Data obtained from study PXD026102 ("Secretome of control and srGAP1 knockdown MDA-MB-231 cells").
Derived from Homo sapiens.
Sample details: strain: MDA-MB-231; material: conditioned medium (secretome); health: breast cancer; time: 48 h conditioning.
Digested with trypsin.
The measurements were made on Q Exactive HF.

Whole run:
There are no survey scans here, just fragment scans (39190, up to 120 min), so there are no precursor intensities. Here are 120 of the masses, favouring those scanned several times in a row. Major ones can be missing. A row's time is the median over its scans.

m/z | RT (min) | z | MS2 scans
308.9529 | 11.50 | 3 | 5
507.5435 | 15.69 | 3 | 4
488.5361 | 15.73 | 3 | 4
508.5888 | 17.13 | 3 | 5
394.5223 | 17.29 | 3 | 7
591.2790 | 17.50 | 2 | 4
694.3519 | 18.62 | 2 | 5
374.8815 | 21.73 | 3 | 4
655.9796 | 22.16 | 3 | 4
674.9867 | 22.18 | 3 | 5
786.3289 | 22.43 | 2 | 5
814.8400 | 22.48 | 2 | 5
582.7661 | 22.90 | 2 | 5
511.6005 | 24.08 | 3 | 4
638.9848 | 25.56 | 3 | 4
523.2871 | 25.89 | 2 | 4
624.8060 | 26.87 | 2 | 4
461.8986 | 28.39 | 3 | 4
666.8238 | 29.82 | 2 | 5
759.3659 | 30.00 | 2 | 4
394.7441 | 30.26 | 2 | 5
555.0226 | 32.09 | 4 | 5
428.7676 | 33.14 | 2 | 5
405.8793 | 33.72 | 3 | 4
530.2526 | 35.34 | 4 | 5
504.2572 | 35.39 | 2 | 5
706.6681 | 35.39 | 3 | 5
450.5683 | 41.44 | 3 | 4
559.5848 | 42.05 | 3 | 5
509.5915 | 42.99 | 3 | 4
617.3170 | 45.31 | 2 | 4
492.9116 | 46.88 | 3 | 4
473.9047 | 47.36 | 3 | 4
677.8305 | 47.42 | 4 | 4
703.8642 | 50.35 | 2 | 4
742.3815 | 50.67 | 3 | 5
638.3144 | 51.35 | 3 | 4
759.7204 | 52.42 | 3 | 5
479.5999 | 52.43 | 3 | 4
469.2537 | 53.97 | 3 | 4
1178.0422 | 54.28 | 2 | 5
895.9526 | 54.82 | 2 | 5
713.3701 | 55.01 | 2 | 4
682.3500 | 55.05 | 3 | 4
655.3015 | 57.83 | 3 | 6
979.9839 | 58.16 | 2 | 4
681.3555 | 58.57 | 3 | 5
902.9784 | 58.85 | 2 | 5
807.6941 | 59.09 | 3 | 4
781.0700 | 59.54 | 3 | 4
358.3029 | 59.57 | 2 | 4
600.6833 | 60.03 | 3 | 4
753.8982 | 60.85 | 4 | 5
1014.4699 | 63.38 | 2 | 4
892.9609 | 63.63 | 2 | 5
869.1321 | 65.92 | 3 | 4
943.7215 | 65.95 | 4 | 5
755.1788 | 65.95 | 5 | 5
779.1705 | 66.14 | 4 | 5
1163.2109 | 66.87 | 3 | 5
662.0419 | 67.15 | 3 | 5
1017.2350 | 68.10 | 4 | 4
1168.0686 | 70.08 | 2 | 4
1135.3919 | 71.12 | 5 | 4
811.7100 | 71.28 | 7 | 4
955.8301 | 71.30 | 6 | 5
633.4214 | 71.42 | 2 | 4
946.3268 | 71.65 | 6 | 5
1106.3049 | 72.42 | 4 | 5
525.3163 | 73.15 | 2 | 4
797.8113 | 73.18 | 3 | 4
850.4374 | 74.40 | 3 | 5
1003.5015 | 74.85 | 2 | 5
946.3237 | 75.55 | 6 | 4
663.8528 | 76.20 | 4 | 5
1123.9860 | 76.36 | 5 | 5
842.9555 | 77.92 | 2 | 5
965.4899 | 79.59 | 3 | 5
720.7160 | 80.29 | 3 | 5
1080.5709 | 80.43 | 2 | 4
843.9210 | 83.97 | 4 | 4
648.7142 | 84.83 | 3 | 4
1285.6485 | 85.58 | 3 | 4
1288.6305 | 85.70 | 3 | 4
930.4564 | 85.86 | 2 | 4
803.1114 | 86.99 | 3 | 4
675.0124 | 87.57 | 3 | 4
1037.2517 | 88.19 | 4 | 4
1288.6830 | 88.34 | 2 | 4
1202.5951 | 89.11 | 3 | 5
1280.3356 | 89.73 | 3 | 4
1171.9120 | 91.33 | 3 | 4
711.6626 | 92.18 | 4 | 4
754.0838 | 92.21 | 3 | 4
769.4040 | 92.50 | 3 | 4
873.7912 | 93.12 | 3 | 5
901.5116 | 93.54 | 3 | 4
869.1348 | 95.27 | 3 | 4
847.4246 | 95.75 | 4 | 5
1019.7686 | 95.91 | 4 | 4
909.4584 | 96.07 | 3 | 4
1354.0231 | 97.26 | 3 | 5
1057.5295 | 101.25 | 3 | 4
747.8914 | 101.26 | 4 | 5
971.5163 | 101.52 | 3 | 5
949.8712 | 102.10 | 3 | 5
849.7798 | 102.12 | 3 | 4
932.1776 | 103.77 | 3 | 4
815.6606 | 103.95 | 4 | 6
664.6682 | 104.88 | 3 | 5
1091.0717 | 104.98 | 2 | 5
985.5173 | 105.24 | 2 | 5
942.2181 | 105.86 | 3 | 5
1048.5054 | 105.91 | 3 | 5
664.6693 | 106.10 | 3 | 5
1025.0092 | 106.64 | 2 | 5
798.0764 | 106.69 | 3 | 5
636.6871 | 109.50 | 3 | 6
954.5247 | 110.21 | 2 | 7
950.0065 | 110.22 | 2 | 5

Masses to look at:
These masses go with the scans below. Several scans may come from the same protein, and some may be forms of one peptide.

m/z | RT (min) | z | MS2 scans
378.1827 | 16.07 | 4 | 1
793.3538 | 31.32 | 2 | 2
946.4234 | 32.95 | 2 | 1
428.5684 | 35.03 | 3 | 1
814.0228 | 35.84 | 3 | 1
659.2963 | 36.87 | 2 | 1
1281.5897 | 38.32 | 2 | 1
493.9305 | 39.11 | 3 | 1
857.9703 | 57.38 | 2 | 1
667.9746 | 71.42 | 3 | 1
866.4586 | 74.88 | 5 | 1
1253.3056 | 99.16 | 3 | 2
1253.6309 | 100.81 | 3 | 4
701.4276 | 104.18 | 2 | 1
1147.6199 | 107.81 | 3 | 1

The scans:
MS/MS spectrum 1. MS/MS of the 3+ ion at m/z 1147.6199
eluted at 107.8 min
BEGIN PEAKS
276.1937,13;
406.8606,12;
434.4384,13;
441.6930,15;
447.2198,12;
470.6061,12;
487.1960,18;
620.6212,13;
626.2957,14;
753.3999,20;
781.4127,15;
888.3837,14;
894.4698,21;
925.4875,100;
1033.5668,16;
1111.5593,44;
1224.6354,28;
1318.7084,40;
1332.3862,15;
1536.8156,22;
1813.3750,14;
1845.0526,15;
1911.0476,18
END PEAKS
Labelled peaks: y11 at 925.4875, b11 at 1033.5668, y12 at 1111.5593, y13 at 1224.6354, b13 at 1318.7084, y16 at 1536.8156
Likeliest peptide: LPALEQGPGGLWVWGATAVAQLLWPAGLGGPGGSR isolated at M+1 (0.60)
Source protein: Valine--tRNA ligase (VARS1, P26640), if the peptide is right

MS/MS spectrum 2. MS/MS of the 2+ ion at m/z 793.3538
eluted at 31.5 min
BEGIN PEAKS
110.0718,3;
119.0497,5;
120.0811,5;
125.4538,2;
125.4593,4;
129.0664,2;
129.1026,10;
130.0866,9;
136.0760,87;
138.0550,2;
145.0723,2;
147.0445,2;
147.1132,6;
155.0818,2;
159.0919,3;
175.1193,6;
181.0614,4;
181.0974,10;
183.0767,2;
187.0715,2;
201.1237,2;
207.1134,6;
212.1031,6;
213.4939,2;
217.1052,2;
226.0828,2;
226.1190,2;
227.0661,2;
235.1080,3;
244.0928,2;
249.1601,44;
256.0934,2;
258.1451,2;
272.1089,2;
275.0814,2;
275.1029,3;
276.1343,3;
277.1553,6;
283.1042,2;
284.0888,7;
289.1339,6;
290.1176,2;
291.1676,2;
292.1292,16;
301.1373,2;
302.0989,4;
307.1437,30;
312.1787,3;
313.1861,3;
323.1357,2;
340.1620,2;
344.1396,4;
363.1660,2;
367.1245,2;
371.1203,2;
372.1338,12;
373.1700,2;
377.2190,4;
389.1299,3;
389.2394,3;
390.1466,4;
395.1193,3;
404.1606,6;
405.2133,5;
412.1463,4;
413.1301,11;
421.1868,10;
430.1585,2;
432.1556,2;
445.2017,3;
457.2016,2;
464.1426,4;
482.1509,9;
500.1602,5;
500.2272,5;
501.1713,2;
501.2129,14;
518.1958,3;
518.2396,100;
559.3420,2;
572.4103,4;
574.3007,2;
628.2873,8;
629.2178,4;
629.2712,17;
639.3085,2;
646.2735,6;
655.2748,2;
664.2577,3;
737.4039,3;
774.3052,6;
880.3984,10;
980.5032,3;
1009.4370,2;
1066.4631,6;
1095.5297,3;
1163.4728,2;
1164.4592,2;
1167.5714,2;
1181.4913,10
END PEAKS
Labelled peaks: none
Likeliest peptide: unidentified

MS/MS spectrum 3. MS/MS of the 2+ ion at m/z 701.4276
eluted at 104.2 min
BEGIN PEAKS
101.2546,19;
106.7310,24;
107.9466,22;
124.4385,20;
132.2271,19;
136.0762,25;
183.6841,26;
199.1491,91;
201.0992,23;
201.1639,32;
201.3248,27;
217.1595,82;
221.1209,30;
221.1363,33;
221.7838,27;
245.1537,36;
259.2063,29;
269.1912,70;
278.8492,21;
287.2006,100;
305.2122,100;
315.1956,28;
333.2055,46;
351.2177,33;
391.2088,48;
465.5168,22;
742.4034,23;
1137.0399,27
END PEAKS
Labelled peaks: none
Likeliest peptide: unknown

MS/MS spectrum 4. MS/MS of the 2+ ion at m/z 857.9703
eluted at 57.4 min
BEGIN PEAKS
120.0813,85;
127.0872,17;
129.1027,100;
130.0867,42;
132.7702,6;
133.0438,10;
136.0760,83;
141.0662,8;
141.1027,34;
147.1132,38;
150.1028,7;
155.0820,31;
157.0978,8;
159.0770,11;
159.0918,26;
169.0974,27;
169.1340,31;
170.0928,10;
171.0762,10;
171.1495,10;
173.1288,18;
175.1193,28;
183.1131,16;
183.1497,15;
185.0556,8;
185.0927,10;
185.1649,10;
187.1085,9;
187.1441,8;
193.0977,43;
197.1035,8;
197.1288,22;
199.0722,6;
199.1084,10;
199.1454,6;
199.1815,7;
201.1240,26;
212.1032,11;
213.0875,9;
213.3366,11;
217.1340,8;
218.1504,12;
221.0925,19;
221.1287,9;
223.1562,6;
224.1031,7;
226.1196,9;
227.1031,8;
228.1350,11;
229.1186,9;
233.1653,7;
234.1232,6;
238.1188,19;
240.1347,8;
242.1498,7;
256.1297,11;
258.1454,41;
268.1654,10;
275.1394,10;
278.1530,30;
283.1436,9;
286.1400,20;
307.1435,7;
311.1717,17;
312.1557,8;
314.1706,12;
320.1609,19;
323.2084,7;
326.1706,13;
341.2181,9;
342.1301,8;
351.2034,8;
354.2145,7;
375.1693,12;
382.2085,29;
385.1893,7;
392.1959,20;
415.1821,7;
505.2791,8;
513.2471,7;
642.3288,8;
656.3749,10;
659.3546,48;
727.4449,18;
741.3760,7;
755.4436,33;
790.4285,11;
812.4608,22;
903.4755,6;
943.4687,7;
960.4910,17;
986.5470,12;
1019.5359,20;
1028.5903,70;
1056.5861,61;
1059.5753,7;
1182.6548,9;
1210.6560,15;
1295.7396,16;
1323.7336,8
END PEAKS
Labelled peaks: immonium F at 120.0813, y1-H2O at 129.1027, y1-NH3 at 130.0867, y1 at 147.1132, b2-NH3 at 197.1035, int. PGL at 268.1654, y2 at 278.1530, y3-NH3 at 375.1693, int. PGLN at 382.2085, y3 at 392.1959, y4 at 505.2791, int. PGLNM at 513.2471, y6-NH3 at 642.3288, b6 at 656.3749, y6 at 659.3546, a7 at 727.4449, b7 at 755.4436, b8 at 812.4608, y8 at 903.4755, y9-NH3 at 943.4687, y9 at 960.4910, a10 at 1028.5903, b10 at 1056.5861, y10 at 1059.5753, a12 at 1182.6548, b12 at 1210.6560, a13 at 1295.7396, b13 at 1323.7336
Likeliest peptide: GRELSLVGPFPGLNMK (0.99)
Source protein: Probable serine carboxypeptidase CPVL (CPVL, Q9H3G5)

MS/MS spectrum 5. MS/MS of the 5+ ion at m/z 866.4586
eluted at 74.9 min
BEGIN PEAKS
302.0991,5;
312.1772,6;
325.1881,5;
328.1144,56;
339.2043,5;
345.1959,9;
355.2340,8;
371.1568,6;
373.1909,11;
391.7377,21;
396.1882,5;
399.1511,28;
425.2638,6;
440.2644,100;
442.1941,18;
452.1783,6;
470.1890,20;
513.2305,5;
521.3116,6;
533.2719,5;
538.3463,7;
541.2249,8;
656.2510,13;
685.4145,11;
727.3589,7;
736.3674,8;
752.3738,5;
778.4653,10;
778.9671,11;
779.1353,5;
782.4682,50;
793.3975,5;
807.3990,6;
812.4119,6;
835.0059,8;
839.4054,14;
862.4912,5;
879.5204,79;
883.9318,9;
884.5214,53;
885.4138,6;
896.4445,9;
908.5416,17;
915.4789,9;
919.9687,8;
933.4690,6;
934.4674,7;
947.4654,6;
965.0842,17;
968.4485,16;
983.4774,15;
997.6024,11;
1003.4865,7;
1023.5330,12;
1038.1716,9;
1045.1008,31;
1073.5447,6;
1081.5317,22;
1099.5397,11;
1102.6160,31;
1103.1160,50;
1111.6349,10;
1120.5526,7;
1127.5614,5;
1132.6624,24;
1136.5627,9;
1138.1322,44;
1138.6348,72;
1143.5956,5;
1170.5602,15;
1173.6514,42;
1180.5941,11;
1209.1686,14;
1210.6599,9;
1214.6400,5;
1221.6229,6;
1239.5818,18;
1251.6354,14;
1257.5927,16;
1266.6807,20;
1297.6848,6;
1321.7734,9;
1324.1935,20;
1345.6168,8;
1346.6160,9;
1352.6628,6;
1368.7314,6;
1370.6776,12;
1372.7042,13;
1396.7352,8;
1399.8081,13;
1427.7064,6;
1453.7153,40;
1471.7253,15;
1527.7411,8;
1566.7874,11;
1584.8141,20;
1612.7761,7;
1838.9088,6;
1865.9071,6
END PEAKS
Labelled peaks: int. DDA at 302.0991, y2 at 312.1772, int. GLPG at 325.1881, int. PDD at 328.1144, a4 at 345.1959, b4 at 373.1909, y6++ at 391.7377, int. PDDA at 399.1511, y3 at 425.2638, y7++ at 440.2644, int. PDDAA at 470.1890, int. PGLPGV at 521.3116, y4 at 538.3463, int. PDDAAA at 541.2249, y5 at 685.4145, b14-H2O++ at 727.3589, b14++ at 736.3674, y14++ at 778.4653, y14++ 13C at 778.9671, y6 at 782.4682, y15++ at 835.0059, b8 at 839.4054, y7-NH3 at 862.4912, y7 at 879.5204, y16++ at 908.5416, y25+++ at 915.4789, b18-H2O++ at 947.4654, y17++ at 965.0842, y18++ at 1045.1008, y19++ at 1102.6160, y19++ 13C at 1103.1160, y10 at 1132.6624, y20++ at 1138.1322, y20++ 13C at 1138.6348, b11 at 1170.5602, y21++ at 1173.6514, y22++ at 1209.1686, b12-H2O at 1239.5818, b12 at 1257.5927, y23++ at 1266.6807, y24++ at 1324.1935, b13-H2O at 1352.6628, b13 at 1370.6776, b14-H2O at 1453.7153, b14 at 1471.7253, b15-H2O at 1566.7874, b15 at 1584.8141
Likeliest peptide: AMAVLTDHPYASLTLPDDAAADC[Carbamidomethyl]LFLRPGLPGVPPFLLHR (0.99)
Source protein: Putative hydrolase DDAH2 (DDAH2, O95865)

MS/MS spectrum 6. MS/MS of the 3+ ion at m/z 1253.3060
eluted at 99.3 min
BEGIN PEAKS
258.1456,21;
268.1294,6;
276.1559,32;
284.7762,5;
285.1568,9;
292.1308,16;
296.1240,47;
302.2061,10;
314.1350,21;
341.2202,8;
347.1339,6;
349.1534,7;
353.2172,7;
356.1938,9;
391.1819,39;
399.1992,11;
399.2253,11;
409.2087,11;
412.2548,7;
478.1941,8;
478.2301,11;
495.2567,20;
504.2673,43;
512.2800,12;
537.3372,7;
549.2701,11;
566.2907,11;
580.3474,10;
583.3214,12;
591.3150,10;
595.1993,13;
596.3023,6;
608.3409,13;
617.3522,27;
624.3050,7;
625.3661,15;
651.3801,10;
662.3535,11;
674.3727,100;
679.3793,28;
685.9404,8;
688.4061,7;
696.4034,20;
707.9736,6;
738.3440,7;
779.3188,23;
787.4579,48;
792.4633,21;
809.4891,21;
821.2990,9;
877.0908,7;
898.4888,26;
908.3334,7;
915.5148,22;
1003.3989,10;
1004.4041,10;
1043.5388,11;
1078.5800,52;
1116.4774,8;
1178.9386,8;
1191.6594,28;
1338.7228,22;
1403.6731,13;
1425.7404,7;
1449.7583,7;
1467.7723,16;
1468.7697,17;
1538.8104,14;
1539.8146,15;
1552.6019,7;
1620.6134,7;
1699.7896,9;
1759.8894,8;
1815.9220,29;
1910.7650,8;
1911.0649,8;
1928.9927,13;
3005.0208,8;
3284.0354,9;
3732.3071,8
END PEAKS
Labelled peaks: y2-H2O at 258.1456, y2 at 276.1559, int. LNG at 285.1568, int. YQ at 292.1308, int. PES-H2O at 296.1240, int. PES at 314.1350, b3 at 341.2202, int. GGYA at 349.1534, int. NGIA at 356.1938, y3 at 391.1819, int. NLNG at 399.1992, int. GLLD at 399.2253, int. QIGL at 412.2548, b5-NH3 at 495.2567, y4 at 504.2673, b5 at 512.2800, b6-NH3 at 608.3409, y5 at 617.3522, b6 at 625.3661, y6 at 674.3727, b7-NH3 at 679.3793, b7 at 696.4034, y7 at 787.4579, b8-NH3 at 792.4633, b8 at 809.4891, y8-NH3 at 898.4888, y8 at 915.5148, y9 at 1078.5800, y10 at 1191.6594, y11 at 1338.7228, b14 at 1403.6731, y12-H2O at 1449.7583, y12 at 1467.7723, y12 13C at 1468.7697, y13 at 1538.8104, y13 13C at 1539.8146, b17-NH3 at 1699.7896, y16 at 1815.9220, y17 at 1928.9927
Likeliest peptide: INLNGIAIGDGYSDPESIIGGYAEFLYQIGLLDEK (0.99)
Source protein: Probable serine carboxypeptidase CPVL (CPVL, Q9H3G5)

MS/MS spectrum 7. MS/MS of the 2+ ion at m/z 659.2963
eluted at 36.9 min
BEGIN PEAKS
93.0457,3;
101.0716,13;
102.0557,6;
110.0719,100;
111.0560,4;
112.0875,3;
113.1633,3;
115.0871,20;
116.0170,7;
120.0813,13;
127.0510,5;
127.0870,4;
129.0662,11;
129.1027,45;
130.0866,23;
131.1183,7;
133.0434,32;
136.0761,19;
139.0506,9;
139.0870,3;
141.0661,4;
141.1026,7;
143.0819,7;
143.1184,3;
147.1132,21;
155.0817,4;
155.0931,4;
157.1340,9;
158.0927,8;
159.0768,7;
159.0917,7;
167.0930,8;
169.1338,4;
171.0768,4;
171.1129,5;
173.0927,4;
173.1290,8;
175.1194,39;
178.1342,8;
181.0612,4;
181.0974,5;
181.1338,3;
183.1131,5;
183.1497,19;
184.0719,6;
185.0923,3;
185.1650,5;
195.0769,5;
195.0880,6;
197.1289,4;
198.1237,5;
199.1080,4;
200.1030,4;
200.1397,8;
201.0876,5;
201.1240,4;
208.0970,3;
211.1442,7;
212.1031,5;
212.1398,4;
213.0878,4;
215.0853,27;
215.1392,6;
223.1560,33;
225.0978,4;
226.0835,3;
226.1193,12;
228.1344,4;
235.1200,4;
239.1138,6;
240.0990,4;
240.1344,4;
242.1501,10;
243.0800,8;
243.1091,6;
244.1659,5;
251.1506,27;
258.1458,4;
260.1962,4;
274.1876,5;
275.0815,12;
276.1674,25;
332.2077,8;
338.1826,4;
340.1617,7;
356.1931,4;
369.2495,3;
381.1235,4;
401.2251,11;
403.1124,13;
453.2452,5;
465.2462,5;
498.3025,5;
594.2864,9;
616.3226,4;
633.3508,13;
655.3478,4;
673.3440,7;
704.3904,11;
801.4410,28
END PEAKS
Labelled peaks: immonium R-NH3 at 112.0875, a1 at 116.0170, y1-H2O at 129.1027, y1-NH3 at 130.0866, immonium C(cam) at 133.0434, y1 at 147.1132, a2 at 215.0853, b2 at 243.0800, y7++ at 401.2251, b3 at 403.1124, y5-NH3 at 616.3226, y5 at 633.3508, y6 at 704.3904, y7 at 801.4410
Likeliest peptide: C[Pyro-carbamidomethyl]VC[Carbamidomethyl]NPAGC[Carbamidomethyl]LRK (0.70)
Source protein: Cysteine-rich motor neuron 1 protein (CRIM1, Q9NZV1), if the peptide is right

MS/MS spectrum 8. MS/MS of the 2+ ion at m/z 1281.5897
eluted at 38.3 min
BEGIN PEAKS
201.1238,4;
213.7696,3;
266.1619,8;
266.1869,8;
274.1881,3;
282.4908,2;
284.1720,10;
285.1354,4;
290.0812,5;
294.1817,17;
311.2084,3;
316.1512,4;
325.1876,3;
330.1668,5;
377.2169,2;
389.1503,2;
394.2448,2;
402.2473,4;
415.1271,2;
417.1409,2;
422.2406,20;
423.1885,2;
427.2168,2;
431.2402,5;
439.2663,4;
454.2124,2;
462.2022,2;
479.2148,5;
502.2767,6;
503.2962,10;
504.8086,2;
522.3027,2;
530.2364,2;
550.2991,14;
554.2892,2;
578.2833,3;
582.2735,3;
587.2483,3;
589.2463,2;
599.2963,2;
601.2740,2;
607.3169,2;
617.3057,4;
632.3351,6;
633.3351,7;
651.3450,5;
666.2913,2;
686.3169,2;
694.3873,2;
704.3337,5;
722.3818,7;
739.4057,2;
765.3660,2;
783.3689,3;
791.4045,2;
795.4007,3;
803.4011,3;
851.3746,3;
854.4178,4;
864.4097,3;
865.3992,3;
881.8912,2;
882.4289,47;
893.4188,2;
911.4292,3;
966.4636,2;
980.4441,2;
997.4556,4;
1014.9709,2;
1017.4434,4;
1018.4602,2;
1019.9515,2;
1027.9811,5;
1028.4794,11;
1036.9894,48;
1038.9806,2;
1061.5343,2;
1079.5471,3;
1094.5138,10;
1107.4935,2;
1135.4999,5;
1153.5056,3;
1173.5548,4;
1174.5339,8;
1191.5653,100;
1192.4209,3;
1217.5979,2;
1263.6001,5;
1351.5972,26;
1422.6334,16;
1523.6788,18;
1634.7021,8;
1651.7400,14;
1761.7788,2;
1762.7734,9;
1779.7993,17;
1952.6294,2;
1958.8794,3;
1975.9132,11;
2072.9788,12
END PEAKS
Labelled peaks: b2 at 201.1238, y2 at 274.1881, int. EC[Carbamidomethyl] at 290.0812, int. PPV at 294.1817, int. PVQ at 325.1876, b3 at 330.1668, int. VEC[Carbamidomethyl] at 389.1503, y3 at 402.2473, int. PPVQ at 422.2406, int. C[Carbamidomethyl]PPV at 454.2124, y4 at 503.2962, int. PPVQQ at 550.2991, b5 at 587.2483, y5 at 632.3351, int. PPVQQT at 651.3450, b6-H2O at 666.2913, b7-H2O at 765.3660, b7 at 783.3689, y6 at 795.4007, y7-NH3 at 865.3992, y15-NH3++ at 881.8912, y7 at 882.4289, b8-H2O at 893.4188, b8 at 911.4292, y8 at 997.4556, y18-H2O++ at 1027.9811, y18-NH3++ at 1028.4794, y18++ at 1036.9894, y9 at 1094.5138, y10-H2O at 1173.5548, y10-NH3 at 1174.5339, y10 at 1191.5653, y11 at 1351.5972, y12 at 1422.6334, y13 at 1523.6788, y14-NH3 at 1634.7021, y14 at 1651.7400, y15-H2O at 1761.7788, y15-NH3 at 1762.7734, y15 at 1779.7993, y17-NH3 at 1958.8794, y17 at 1975.9132, y18 at 2072.9788
Likeliest peptide: TVEC[Carbamidomethyl]PPVQQTAC[Carbamidomethyl]PPDSYETQVR (0.99)
Source protein: Cysteine-rich motor neuron 1 protein (CRIM1, Q9NZV1)

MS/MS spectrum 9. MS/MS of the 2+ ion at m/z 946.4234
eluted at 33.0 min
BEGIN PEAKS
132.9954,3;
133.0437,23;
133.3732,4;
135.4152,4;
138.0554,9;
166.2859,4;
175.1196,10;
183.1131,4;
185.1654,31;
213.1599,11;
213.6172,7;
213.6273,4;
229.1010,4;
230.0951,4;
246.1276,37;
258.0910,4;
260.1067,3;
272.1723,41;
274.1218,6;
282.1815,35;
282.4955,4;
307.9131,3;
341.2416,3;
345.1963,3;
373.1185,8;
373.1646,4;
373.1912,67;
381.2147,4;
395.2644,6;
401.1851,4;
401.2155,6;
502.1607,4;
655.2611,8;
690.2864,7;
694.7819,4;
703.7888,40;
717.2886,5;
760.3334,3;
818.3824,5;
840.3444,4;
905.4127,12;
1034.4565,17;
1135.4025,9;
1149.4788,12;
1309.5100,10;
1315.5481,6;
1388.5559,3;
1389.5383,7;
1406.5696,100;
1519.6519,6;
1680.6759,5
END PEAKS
Labelled peaks: immonium C(cam) at 133.0437, y1 at 175.1196, a2 at 185.1654, b2 at 213.1599, int. PC[Carbamidomethyl]-CO at 230.0951, int. C[Carbamidomethyl]L-CO at 246.1276, int. PC[Carbamidomethyl] at 258.0910, int. VC[Carbamidomethyl] at 260.1067, y2 at 272.1723, int. C[Carbamidomethyl]L at 274.1218, a3 at 345.1963, int. PC[Carbamidomethyl]D at 373.1185, b3 at 373.1912, y3 at 401.2155, int. PC[Carbamidomethyl]DE at 502.1607, y10++ at 655.2611, y5 at 690.2864, y11-H2O++ at 694.7819, y11++ at 703.7888, int. PC[Carbamidomethyl]DESK at 717.2886, y12++ at 760.3334, y6 at 818.3824, y13++ at 840.3444, y7 at 905.4127, y8 at 1034.4565, y9 at 1149.4788, y10 at 1309.5100, y11-H2O at 1388.5559, y11-NH3 at 1389.5383, y11 at 1406.5696, y12 at 1519.6519
Likeliest peptide: LVC[Carbamidomethyl]LPC[Carbamidomethyl]DESKC[Carbamidomethyl]EEPR (0.99)
Source protein: Cysteine-rich motor neuron 1 protein (CRIM1, Q9NZV1)

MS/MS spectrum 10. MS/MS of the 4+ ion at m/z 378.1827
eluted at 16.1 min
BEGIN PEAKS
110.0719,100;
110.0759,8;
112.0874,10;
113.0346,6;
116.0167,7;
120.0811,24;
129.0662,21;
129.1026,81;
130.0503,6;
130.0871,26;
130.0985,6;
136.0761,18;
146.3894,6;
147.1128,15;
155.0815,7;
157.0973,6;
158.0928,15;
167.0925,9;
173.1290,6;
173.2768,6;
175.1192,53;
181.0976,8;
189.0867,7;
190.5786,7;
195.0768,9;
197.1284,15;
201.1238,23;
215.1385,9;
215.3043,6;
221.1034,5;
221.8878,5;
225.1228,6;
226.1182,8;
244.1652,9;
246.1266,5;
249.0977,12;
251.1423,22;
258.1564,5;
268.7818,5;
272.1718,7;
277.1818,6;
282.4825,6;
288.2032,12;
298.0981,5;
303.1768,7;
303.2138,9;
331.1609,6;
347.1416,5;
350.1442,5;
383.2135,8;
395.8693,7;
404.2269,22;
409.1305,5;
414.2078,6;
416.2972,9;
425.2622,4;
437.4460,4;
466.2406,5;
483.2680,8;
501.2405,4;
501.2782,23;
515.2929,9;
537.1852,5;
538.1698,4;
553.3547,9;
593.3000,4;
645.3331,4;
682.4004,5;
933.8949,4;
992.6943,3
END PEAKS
Labelled peaks: immonium H at 110.0719, immonium R-NH3 at 112.0874, y1-H2O at 129.1026, y1-NH3 at 130.0871, y1 at 147.1128, y4++ at 277.1818, y2 at 303.2138, b3-NH3 at 409.1305, y3 at 416.2972, b4-H2O at 537.1852, b4-NH3 at 538.1698, y4 at 553.3547, y5 at 682.4004
Likeliest peptide: QC[Carbamidomethyl]HEC[Carbamidomethyl]IEHIRK (0.99)
Source protein: Probable serine carboxypeptidase CPVL (CPVL, Q9H3G5)

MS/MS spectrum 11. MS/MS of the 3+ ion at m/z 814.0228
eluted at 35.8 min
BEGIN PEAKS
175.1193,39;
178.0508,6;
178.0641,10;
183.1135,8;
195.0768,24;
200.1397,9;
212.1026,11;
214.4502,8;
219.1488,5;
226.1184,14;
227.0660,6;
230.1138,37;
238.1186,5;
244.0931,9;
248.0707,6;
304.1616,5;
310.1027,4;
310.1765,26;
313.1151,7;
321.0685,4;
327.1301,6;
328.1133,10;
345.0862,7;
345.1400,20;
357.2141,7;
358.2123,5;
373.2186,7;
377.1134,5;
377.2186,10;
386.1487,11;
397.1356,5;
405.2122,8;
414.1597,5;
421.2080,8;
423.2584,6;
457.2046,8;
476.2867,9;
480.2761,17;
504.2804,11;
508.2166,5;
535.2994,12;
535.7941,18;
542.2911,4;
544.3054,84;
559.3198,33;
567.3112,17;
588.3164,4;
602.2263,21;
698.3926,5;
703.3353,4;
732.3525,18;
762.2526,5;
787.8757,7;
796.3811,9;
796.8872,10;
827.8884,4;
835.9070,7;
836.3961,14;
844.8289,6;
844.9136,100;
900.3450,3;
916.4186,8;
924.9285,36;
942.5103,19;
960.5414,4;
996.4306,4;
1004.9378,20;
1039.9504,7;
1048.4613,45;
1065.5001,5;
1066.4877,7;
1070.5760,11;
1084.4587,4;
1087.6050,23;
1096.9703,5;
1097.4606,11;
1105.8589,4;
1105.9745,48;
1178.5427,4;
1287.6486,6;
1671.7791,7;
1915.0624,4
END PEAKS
Labelled peaks: y1 at 175.1193, b2-H2O at 212.1026, int. PQ at 226.1184, b2 at 230.1138, int. QD at 244.0931, int. SC[Carbamidomethyl] at 248.0707, int. C[Carbamidomethyl]C[Carbamidomethyl] at 321.0685, b3-H2O at 327.1301, b3-NH3 at 328.1133, b3 at 345.1400, y6++ at 358.2123, int. C[Carbamidomethyl]TD at 377.1134, int. C[Carbamidomethyl]PQ at 386.1487, b4-H2O at 414.1597, y8++ at 480.2761, y9-H2O++ at 535.2994, y9-NH3++ at 535.7941, y5-NH3 at 542.2911, y9++ at 544.3054, y5 at 559.3198, int. PQC[Carbamidomethyl]TD at 602.2263, y6-NH3 at 698.3926, y12++ at 732.3525, y13-NH3++ at 787.8757, y13++ at 796.3811, y13++ 13C at 796.8872, y14-H2O++ at 835.9070, y14-NH3++ at 836.3961, y14++ at 844.9136, y15-NH3++ at 916.4186, y15++ at 924.9285, y8-NH3 at 942.5103, y16-NH3++ at 996.4306, y16++ at 1004.9378, y17-NH3++ at 1039.9504, y17++ at 1048.4613, y9-NH3 at 1070.5760, y9 at 1087.6050, y18-H2O++ at 1096.9703, y18-NH3++ at 1097.4606, y18++ at 1105.9745, y14-NH3 at 1671.7791
Likeliest peptide: TQDSC[Carbamidomethyl]C[Carbamidomethyl]PQC[Carbamidomethyl]TDQPFRPSLSR (0.99)
Source protein: Cysteine-rich motor neuron 1 protein (CRIM1, Q9NZV1)

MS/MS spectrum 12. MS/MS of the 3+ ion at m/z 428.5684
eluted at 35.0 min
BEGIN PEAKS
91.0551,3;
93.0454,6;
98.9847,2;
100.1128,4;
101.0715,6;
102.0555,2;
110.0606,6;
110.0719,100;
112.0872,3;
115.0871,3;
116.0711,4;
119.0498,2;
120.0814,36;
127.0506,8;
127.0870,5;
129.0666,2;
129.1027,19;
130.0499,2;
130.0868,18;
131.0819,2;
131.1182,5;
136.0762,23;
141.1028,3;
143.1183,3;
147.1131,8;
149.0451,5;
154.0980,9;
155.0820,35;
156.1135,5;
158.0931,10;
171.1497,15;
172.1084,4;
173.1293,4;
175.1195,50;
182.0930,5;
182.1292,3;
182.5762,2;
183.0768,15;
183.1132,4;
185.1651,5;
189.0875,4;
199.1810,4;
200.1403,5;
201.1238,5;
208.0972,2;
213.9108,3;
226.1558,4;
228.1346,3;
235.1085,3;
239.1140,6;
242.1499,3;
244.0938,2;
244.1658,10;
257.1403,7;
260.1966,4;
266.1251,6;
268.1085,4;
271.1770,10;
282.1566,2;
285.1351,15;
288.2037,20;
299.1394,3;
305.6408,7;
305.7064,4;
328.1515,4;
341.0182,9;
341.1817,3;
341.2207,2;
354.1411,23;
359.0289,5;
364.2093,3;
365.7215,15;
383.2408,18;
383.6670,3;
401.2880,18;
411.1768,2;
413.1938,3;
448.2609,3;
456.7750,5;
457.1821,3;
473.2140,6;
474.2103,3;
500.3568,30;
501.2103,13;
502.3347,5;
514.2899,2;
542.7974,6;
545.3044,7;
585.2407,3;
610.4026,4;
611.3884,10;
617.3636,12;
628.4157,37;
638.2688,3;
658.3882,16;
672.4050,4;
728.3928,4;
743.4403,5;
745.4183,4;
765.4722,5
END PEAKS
Labelled peaks: a1 at 101.0715, immonium H at 110.0719, immonium R-NH3 at 112.0872, immonium F at 120.0814, int. AG at 129.0666, y1-NH3 at 158.0931, a2 at 172.1084, y1 at 175.1195, b2-H2O at 182.0930, b2-NH3 at 183.0768, int. QV-CO at 200.1403, int. QV at 228.1346, b3-H2O at 239.1140, int. AGD at 244.0938, int. FH-CO at 257.1403, int. HQ at 266.1251, y2-NH3 at 271.1770, int. FH at 285.1351, y2 at 288.2037, int. QVI at 341.2207, b4-H2O at 354.1411, y6++ at 383.2408, b7-H2O++ at 383.6670, y3 at 401.2880, int. FHQ at 413.1938, y7-NH3++ at 448.2609, y7++ at 456.7750, int. GDFH at 457.1821, y4 at 500.3568, b5-H2O at 501.2103, y8++ at 514.2899, y9++ at 542.7974, y5-NH3 at 611.3884, y5 at 628.4157, b6-H2O at 638.2688, y6 at 765.4722
Likeliest peptide: QAGDFHQVIIR (0.99)
Source protein: Probable serine carboxypeptidase CPVL (CPVL, Q9H3G5)

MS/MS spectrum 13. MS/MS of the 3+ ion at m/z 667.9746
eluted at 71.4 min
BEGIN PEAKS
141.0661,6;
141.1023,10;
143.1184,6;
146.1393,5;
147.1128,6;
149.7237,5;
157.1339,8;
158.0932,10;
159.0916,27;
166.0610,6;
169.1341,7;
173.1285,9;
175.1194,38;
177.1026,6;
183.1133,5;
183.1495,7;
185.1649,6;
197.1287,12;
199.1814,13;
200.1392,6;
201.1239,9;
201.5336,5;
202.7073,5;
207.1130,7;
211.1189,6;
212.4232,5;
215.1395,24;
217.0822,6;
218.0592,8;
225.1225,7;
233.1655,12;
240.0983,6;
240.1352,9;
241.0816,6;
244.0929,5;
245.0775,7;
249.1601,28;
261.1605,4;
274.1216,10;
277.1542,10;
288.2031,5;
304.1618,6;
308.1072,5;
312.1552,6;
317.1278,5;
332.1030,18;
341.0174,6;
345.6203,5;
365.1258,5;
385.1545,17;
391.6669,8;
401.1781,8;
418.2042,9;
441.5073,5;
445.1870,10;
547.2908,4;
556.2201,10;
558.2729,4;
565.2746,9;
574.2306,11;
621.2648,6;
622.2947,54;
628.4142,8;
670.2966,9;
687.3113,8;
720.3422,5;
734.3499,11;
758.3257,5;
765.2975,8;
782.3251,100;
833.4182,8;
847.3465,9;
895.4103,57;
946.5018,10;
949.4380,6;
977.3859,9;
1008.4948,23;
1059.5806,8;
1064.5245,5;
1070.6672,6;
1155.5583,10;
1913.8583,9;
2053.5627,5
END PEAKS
Labelled peaks: y1-NH3 at 158.0932, y1 at 175.1194, a2 at 215.1395, int. C[Carbamidomethyl]G at 218.0592, b2-H2O at 225.1225, int. FL-CO at 233.1655, int. NE at 244.0929, int. FL at 261.1605, int. LC[Carbamidomethyl] at 274.1216, y2 at 304.1618, int. C[Carbamidomethyl]F at 308.1072, int. C[Carbamidomethyl]GN at 332.1030, int. C[Carbamidomethyl]GF at 365.1258, b3-H2O at 385.1545, y6++ at 391.6669, y3-NH3 at 401.1781, y3 at 418.2042, int. LC[Carbamidomethyl]GN at 445.1870, b5-H2O at 556.2201, y4 at 565.2746, b5 at 574.2306, y5 at 622.2947, b6 at 687.3113, y6-NH3 at 765.2975, y6 at 782.3251, b7 at 847.3465, y7 at 895.4103, b8-NH3 at 977.3859, y8 at 1008.4948, y9 at 1155.5583
Likeliest peptide: ELC[Carbamidomethyl]GNLC[Carbamidomethyl]FLLC[Carbamidomethyl]GFNER (0.99)
Source protein: Lysosomal acid lipase/cholesteryl ester hydrolase (LIPA, P38571)

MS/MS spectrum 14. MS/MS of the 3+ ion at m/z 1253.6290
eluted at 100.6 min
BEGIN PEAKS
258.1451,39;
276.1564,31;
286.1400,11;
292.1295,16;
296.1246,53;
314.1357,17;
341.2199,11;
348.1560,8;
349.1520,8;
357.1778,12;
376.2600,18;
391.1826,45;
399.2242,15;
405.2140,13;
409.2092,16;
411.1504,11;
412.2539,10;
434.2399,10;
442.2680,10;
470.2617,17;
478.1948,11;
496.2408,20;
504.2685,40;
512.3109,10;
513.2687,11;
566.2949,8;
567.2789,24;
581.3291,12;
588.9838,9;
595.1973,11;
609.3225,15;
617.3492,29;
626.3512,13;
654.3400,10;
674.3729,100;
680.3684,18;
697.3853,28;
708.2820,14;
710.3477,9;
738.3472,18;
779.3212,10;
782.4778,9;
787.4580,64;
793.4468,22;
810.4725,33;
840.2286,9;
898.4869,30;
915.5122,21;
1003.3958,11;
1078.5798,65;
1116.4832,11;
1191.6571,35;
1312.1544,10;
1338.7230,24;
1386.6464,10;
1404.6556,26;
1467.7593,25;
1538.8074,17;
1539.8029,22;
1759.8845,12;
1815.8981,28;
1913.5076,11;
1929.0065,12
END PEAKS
Compared with scan 6, the neutral mass is about 0.97 Da heavier. Shared peaks include that scan's y8, y9, y10, y11, y12, y13, y16 and y17. Moved by the same mass: scan 6's b7 to 697.3853, b8 to 810.4725, b14 to 1404.6556.
Labelled peaks: y2-H2O at 258.1451, y2 at 276.1564, int. LN[Deamidated]G at 286.1400, int. YQ at 292.1295, int. PES-H2O at 296.1246, int. PES at 314.1357, b3 at 341.2199, int. AEF at 348.1560, int. GGYA at 349.1520, int. N[Deamidated]GIA at 357.1778, y3 at 391.1826, int. LN[Deamidated]GI at 399.2242, int. LYQ at 405.2140, int. QIGL at 412.2539, b5-NH3 at 496.2408, y4 at 504.2685, b5 at 513.2687, b6-NH3 at 609.3225, y5 at 617.3492, b6 at 626.3512, y6 at 674.3729, b7-NH3 at 680.3684, b7 at 697.3853, a8 at 782.4778, y7 at 787.4580, b8-NH3 at 793.4468, b8 at 810.4725, y8-NH3 at 898.4869, y8 at 915.5122, y9 at 1078.5798, y10 at 1191.6571, y11 at 1338.7230, b14-H2O at 1386.6464, b14 at 1404.6556, y12 at 1467.7593, y13 at 1538.8074, y13 13C at 1539.8029, y16 at 1815.8981, y17 at 1929.0065
Likeliest peptide: INLN[Deamidated]GIAIGDGYSDPESIIGGYAEFLYQIGLLDEK (0.85); or IN[Deamidated]LNGIAIGDGYSDPESIIGGYAEFLYQIGLLDEK (0.05)
The fragments leave the site open.
Source protein: Probable serine carboxypeptidase CPVL (CPVL, Q9H3G5)

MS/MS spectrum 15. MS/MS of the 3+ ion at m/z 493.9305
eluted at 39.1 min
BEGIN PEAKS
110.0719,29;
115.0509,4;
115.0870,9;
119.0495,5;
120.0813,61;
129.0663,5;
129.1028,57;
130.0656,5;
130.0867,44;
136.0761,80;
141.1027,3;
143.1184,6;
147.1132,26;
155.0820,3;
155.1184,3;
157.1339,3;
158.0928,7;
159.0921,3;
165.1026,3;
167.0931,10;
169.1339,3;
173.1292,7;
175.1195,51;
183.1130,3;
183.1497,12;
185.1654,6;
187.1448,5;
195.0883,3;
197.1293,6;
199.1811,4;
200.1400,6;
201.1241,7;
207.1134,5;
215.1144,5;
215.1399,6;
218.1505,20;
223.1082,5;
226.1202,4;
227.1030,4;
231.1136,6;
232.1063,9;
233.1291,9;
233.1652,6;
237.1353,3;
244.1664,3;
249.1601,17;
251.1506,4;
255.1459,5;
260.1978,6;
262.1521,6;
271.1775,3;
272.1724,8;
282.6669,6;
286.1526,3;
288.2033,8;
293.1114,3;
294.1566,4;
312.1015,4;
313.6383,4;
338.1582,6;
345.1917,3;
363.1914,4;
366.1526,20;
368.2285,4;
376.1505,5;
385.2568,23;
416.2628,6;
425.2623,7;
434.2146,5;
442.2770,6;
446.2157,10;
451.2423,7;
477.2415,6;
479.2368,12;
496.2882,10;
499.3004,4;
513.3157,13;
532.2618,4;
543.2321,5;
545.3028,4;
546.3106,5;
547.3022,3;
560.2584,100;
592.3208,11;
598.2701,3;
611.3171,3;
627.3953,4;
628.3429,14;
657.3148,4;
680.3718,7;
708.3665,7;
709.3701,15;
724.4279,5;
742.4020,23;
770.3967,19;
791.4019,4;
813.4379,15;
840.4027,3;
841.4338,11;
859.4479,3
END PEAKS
Labelled peaks: immonium H at 110.0719, b1 at 115.0509, immonium Y at 136.0761, y1-NH3 at 158.0928, y1 at 175.1195, y2-NH3 at 271.1775, y2 at 288.2033, a4 at 338.1582, b7++ at 345.1917, b4 at 366.1526, y3-NH3 at 368.2285, int. PYD at 376.1505, y3 at 385.2568, a5 at 451.2423, b5 at 479.2368, y4-NH3 at 496.2882, y4 at 513.3157, b6 at 592.3208, y5-NH3 at 611.3171, y5 at 628.3429, y6 at 791.4019
Likeliest peptide: [Carbamidomethyl]-GGGHILPYDQPLR (0.50); or GGGH[Carbamidomethyl]ILPYDQPLR (0.25)
The fragments leave the site open.
Source protein: Probable serine carboxypeptidase CPVL (CPVL, Q9H3G5), if the peptide is right

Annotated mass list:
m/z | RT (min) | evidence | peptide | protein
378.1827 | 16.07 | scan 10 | QC[Carbamidomethyl]HEC[Carbamidomethyl]IEHIRK | CPVL
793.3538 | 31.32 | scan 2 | unassigned | -
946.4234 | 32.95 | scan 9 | LVC[Carbamidomethyl]LPC[Carbamidomethyl]DESKC[Carbamidomethyl]EEPR | CRIM1
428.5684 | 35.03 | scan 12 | QAGDFHQVIIR | CPVL
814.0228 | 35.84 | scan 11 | TQDSC[Carbamidomethyl]C[Carbamidomethyl]PQC[Carbamidomethyl]TDQPFRPSLSR | CRIM1
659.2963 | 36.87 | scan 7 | C[Pyro-carbamidomethyl]VC[Carbamidomethyl]NPAGC[Carbamidomethyl]LRK (uncertain) | CRIM1, if the peptide is right
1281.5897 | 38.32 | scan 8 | TVEC[Carbamidomethyl]PPVQQTAC[Carbamidomethyl]PPDSYETQVR | CRIM1
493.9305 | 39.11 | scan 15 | [Carbamidomethyl]-GGGHILPYDQPLR (uncertain) | CPVL, if the peptide is right
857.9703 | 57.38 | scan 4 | GRELSLVGPFPGLNMK | CPVL
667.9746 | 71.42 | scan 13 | ELC[Carbamidomethyl]GNLC[Carbamidomethyl]FLLC[Carbamidomethyl]GFNER | LIPA
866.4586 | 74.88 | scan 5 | AMAVLTDHPYASLTLPDDAAADC[Carbamidomethyl]LFLRPGLPGVPPFLLHR | DDAH2
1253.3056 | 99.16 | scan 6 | INLNGIAIGDGYSDPESIIGGYAEFLYQIGLLDEK | CPVL
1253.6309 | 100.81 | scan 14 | INLN[Deamidated]GIAIGDGYSDPESIIGGYAEFLYQIGLLDEK (site uncertain) | CPVL
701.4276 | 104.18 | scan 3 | unassigned | -
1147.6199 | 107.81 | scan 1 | LPALEQGPGGLWVWGATAVAQLLWPAGLGGPGGSR isolated at M+1 (uncertain) | VARS1, if the peptide is right

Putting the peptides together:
- Scans 4, 6, 10, 12 and 14: 4 peptides of Probable serine carboxypeptidase CPVL (CPVL, Q9H3G5). These scans cover residues 57-72, 228-262, 270-280 and 434-444 of its 476 residues. Scan 15 may belong here too.
- Scans 8, 9 and 11: 3 peptides of Cysteine-rich motor neuron 1 protein (CRIM1, Q9NZV1). These scans cover residues 35-49, 257-278 and 726-745 of its 1036 residues. Scan 7 may belong here too.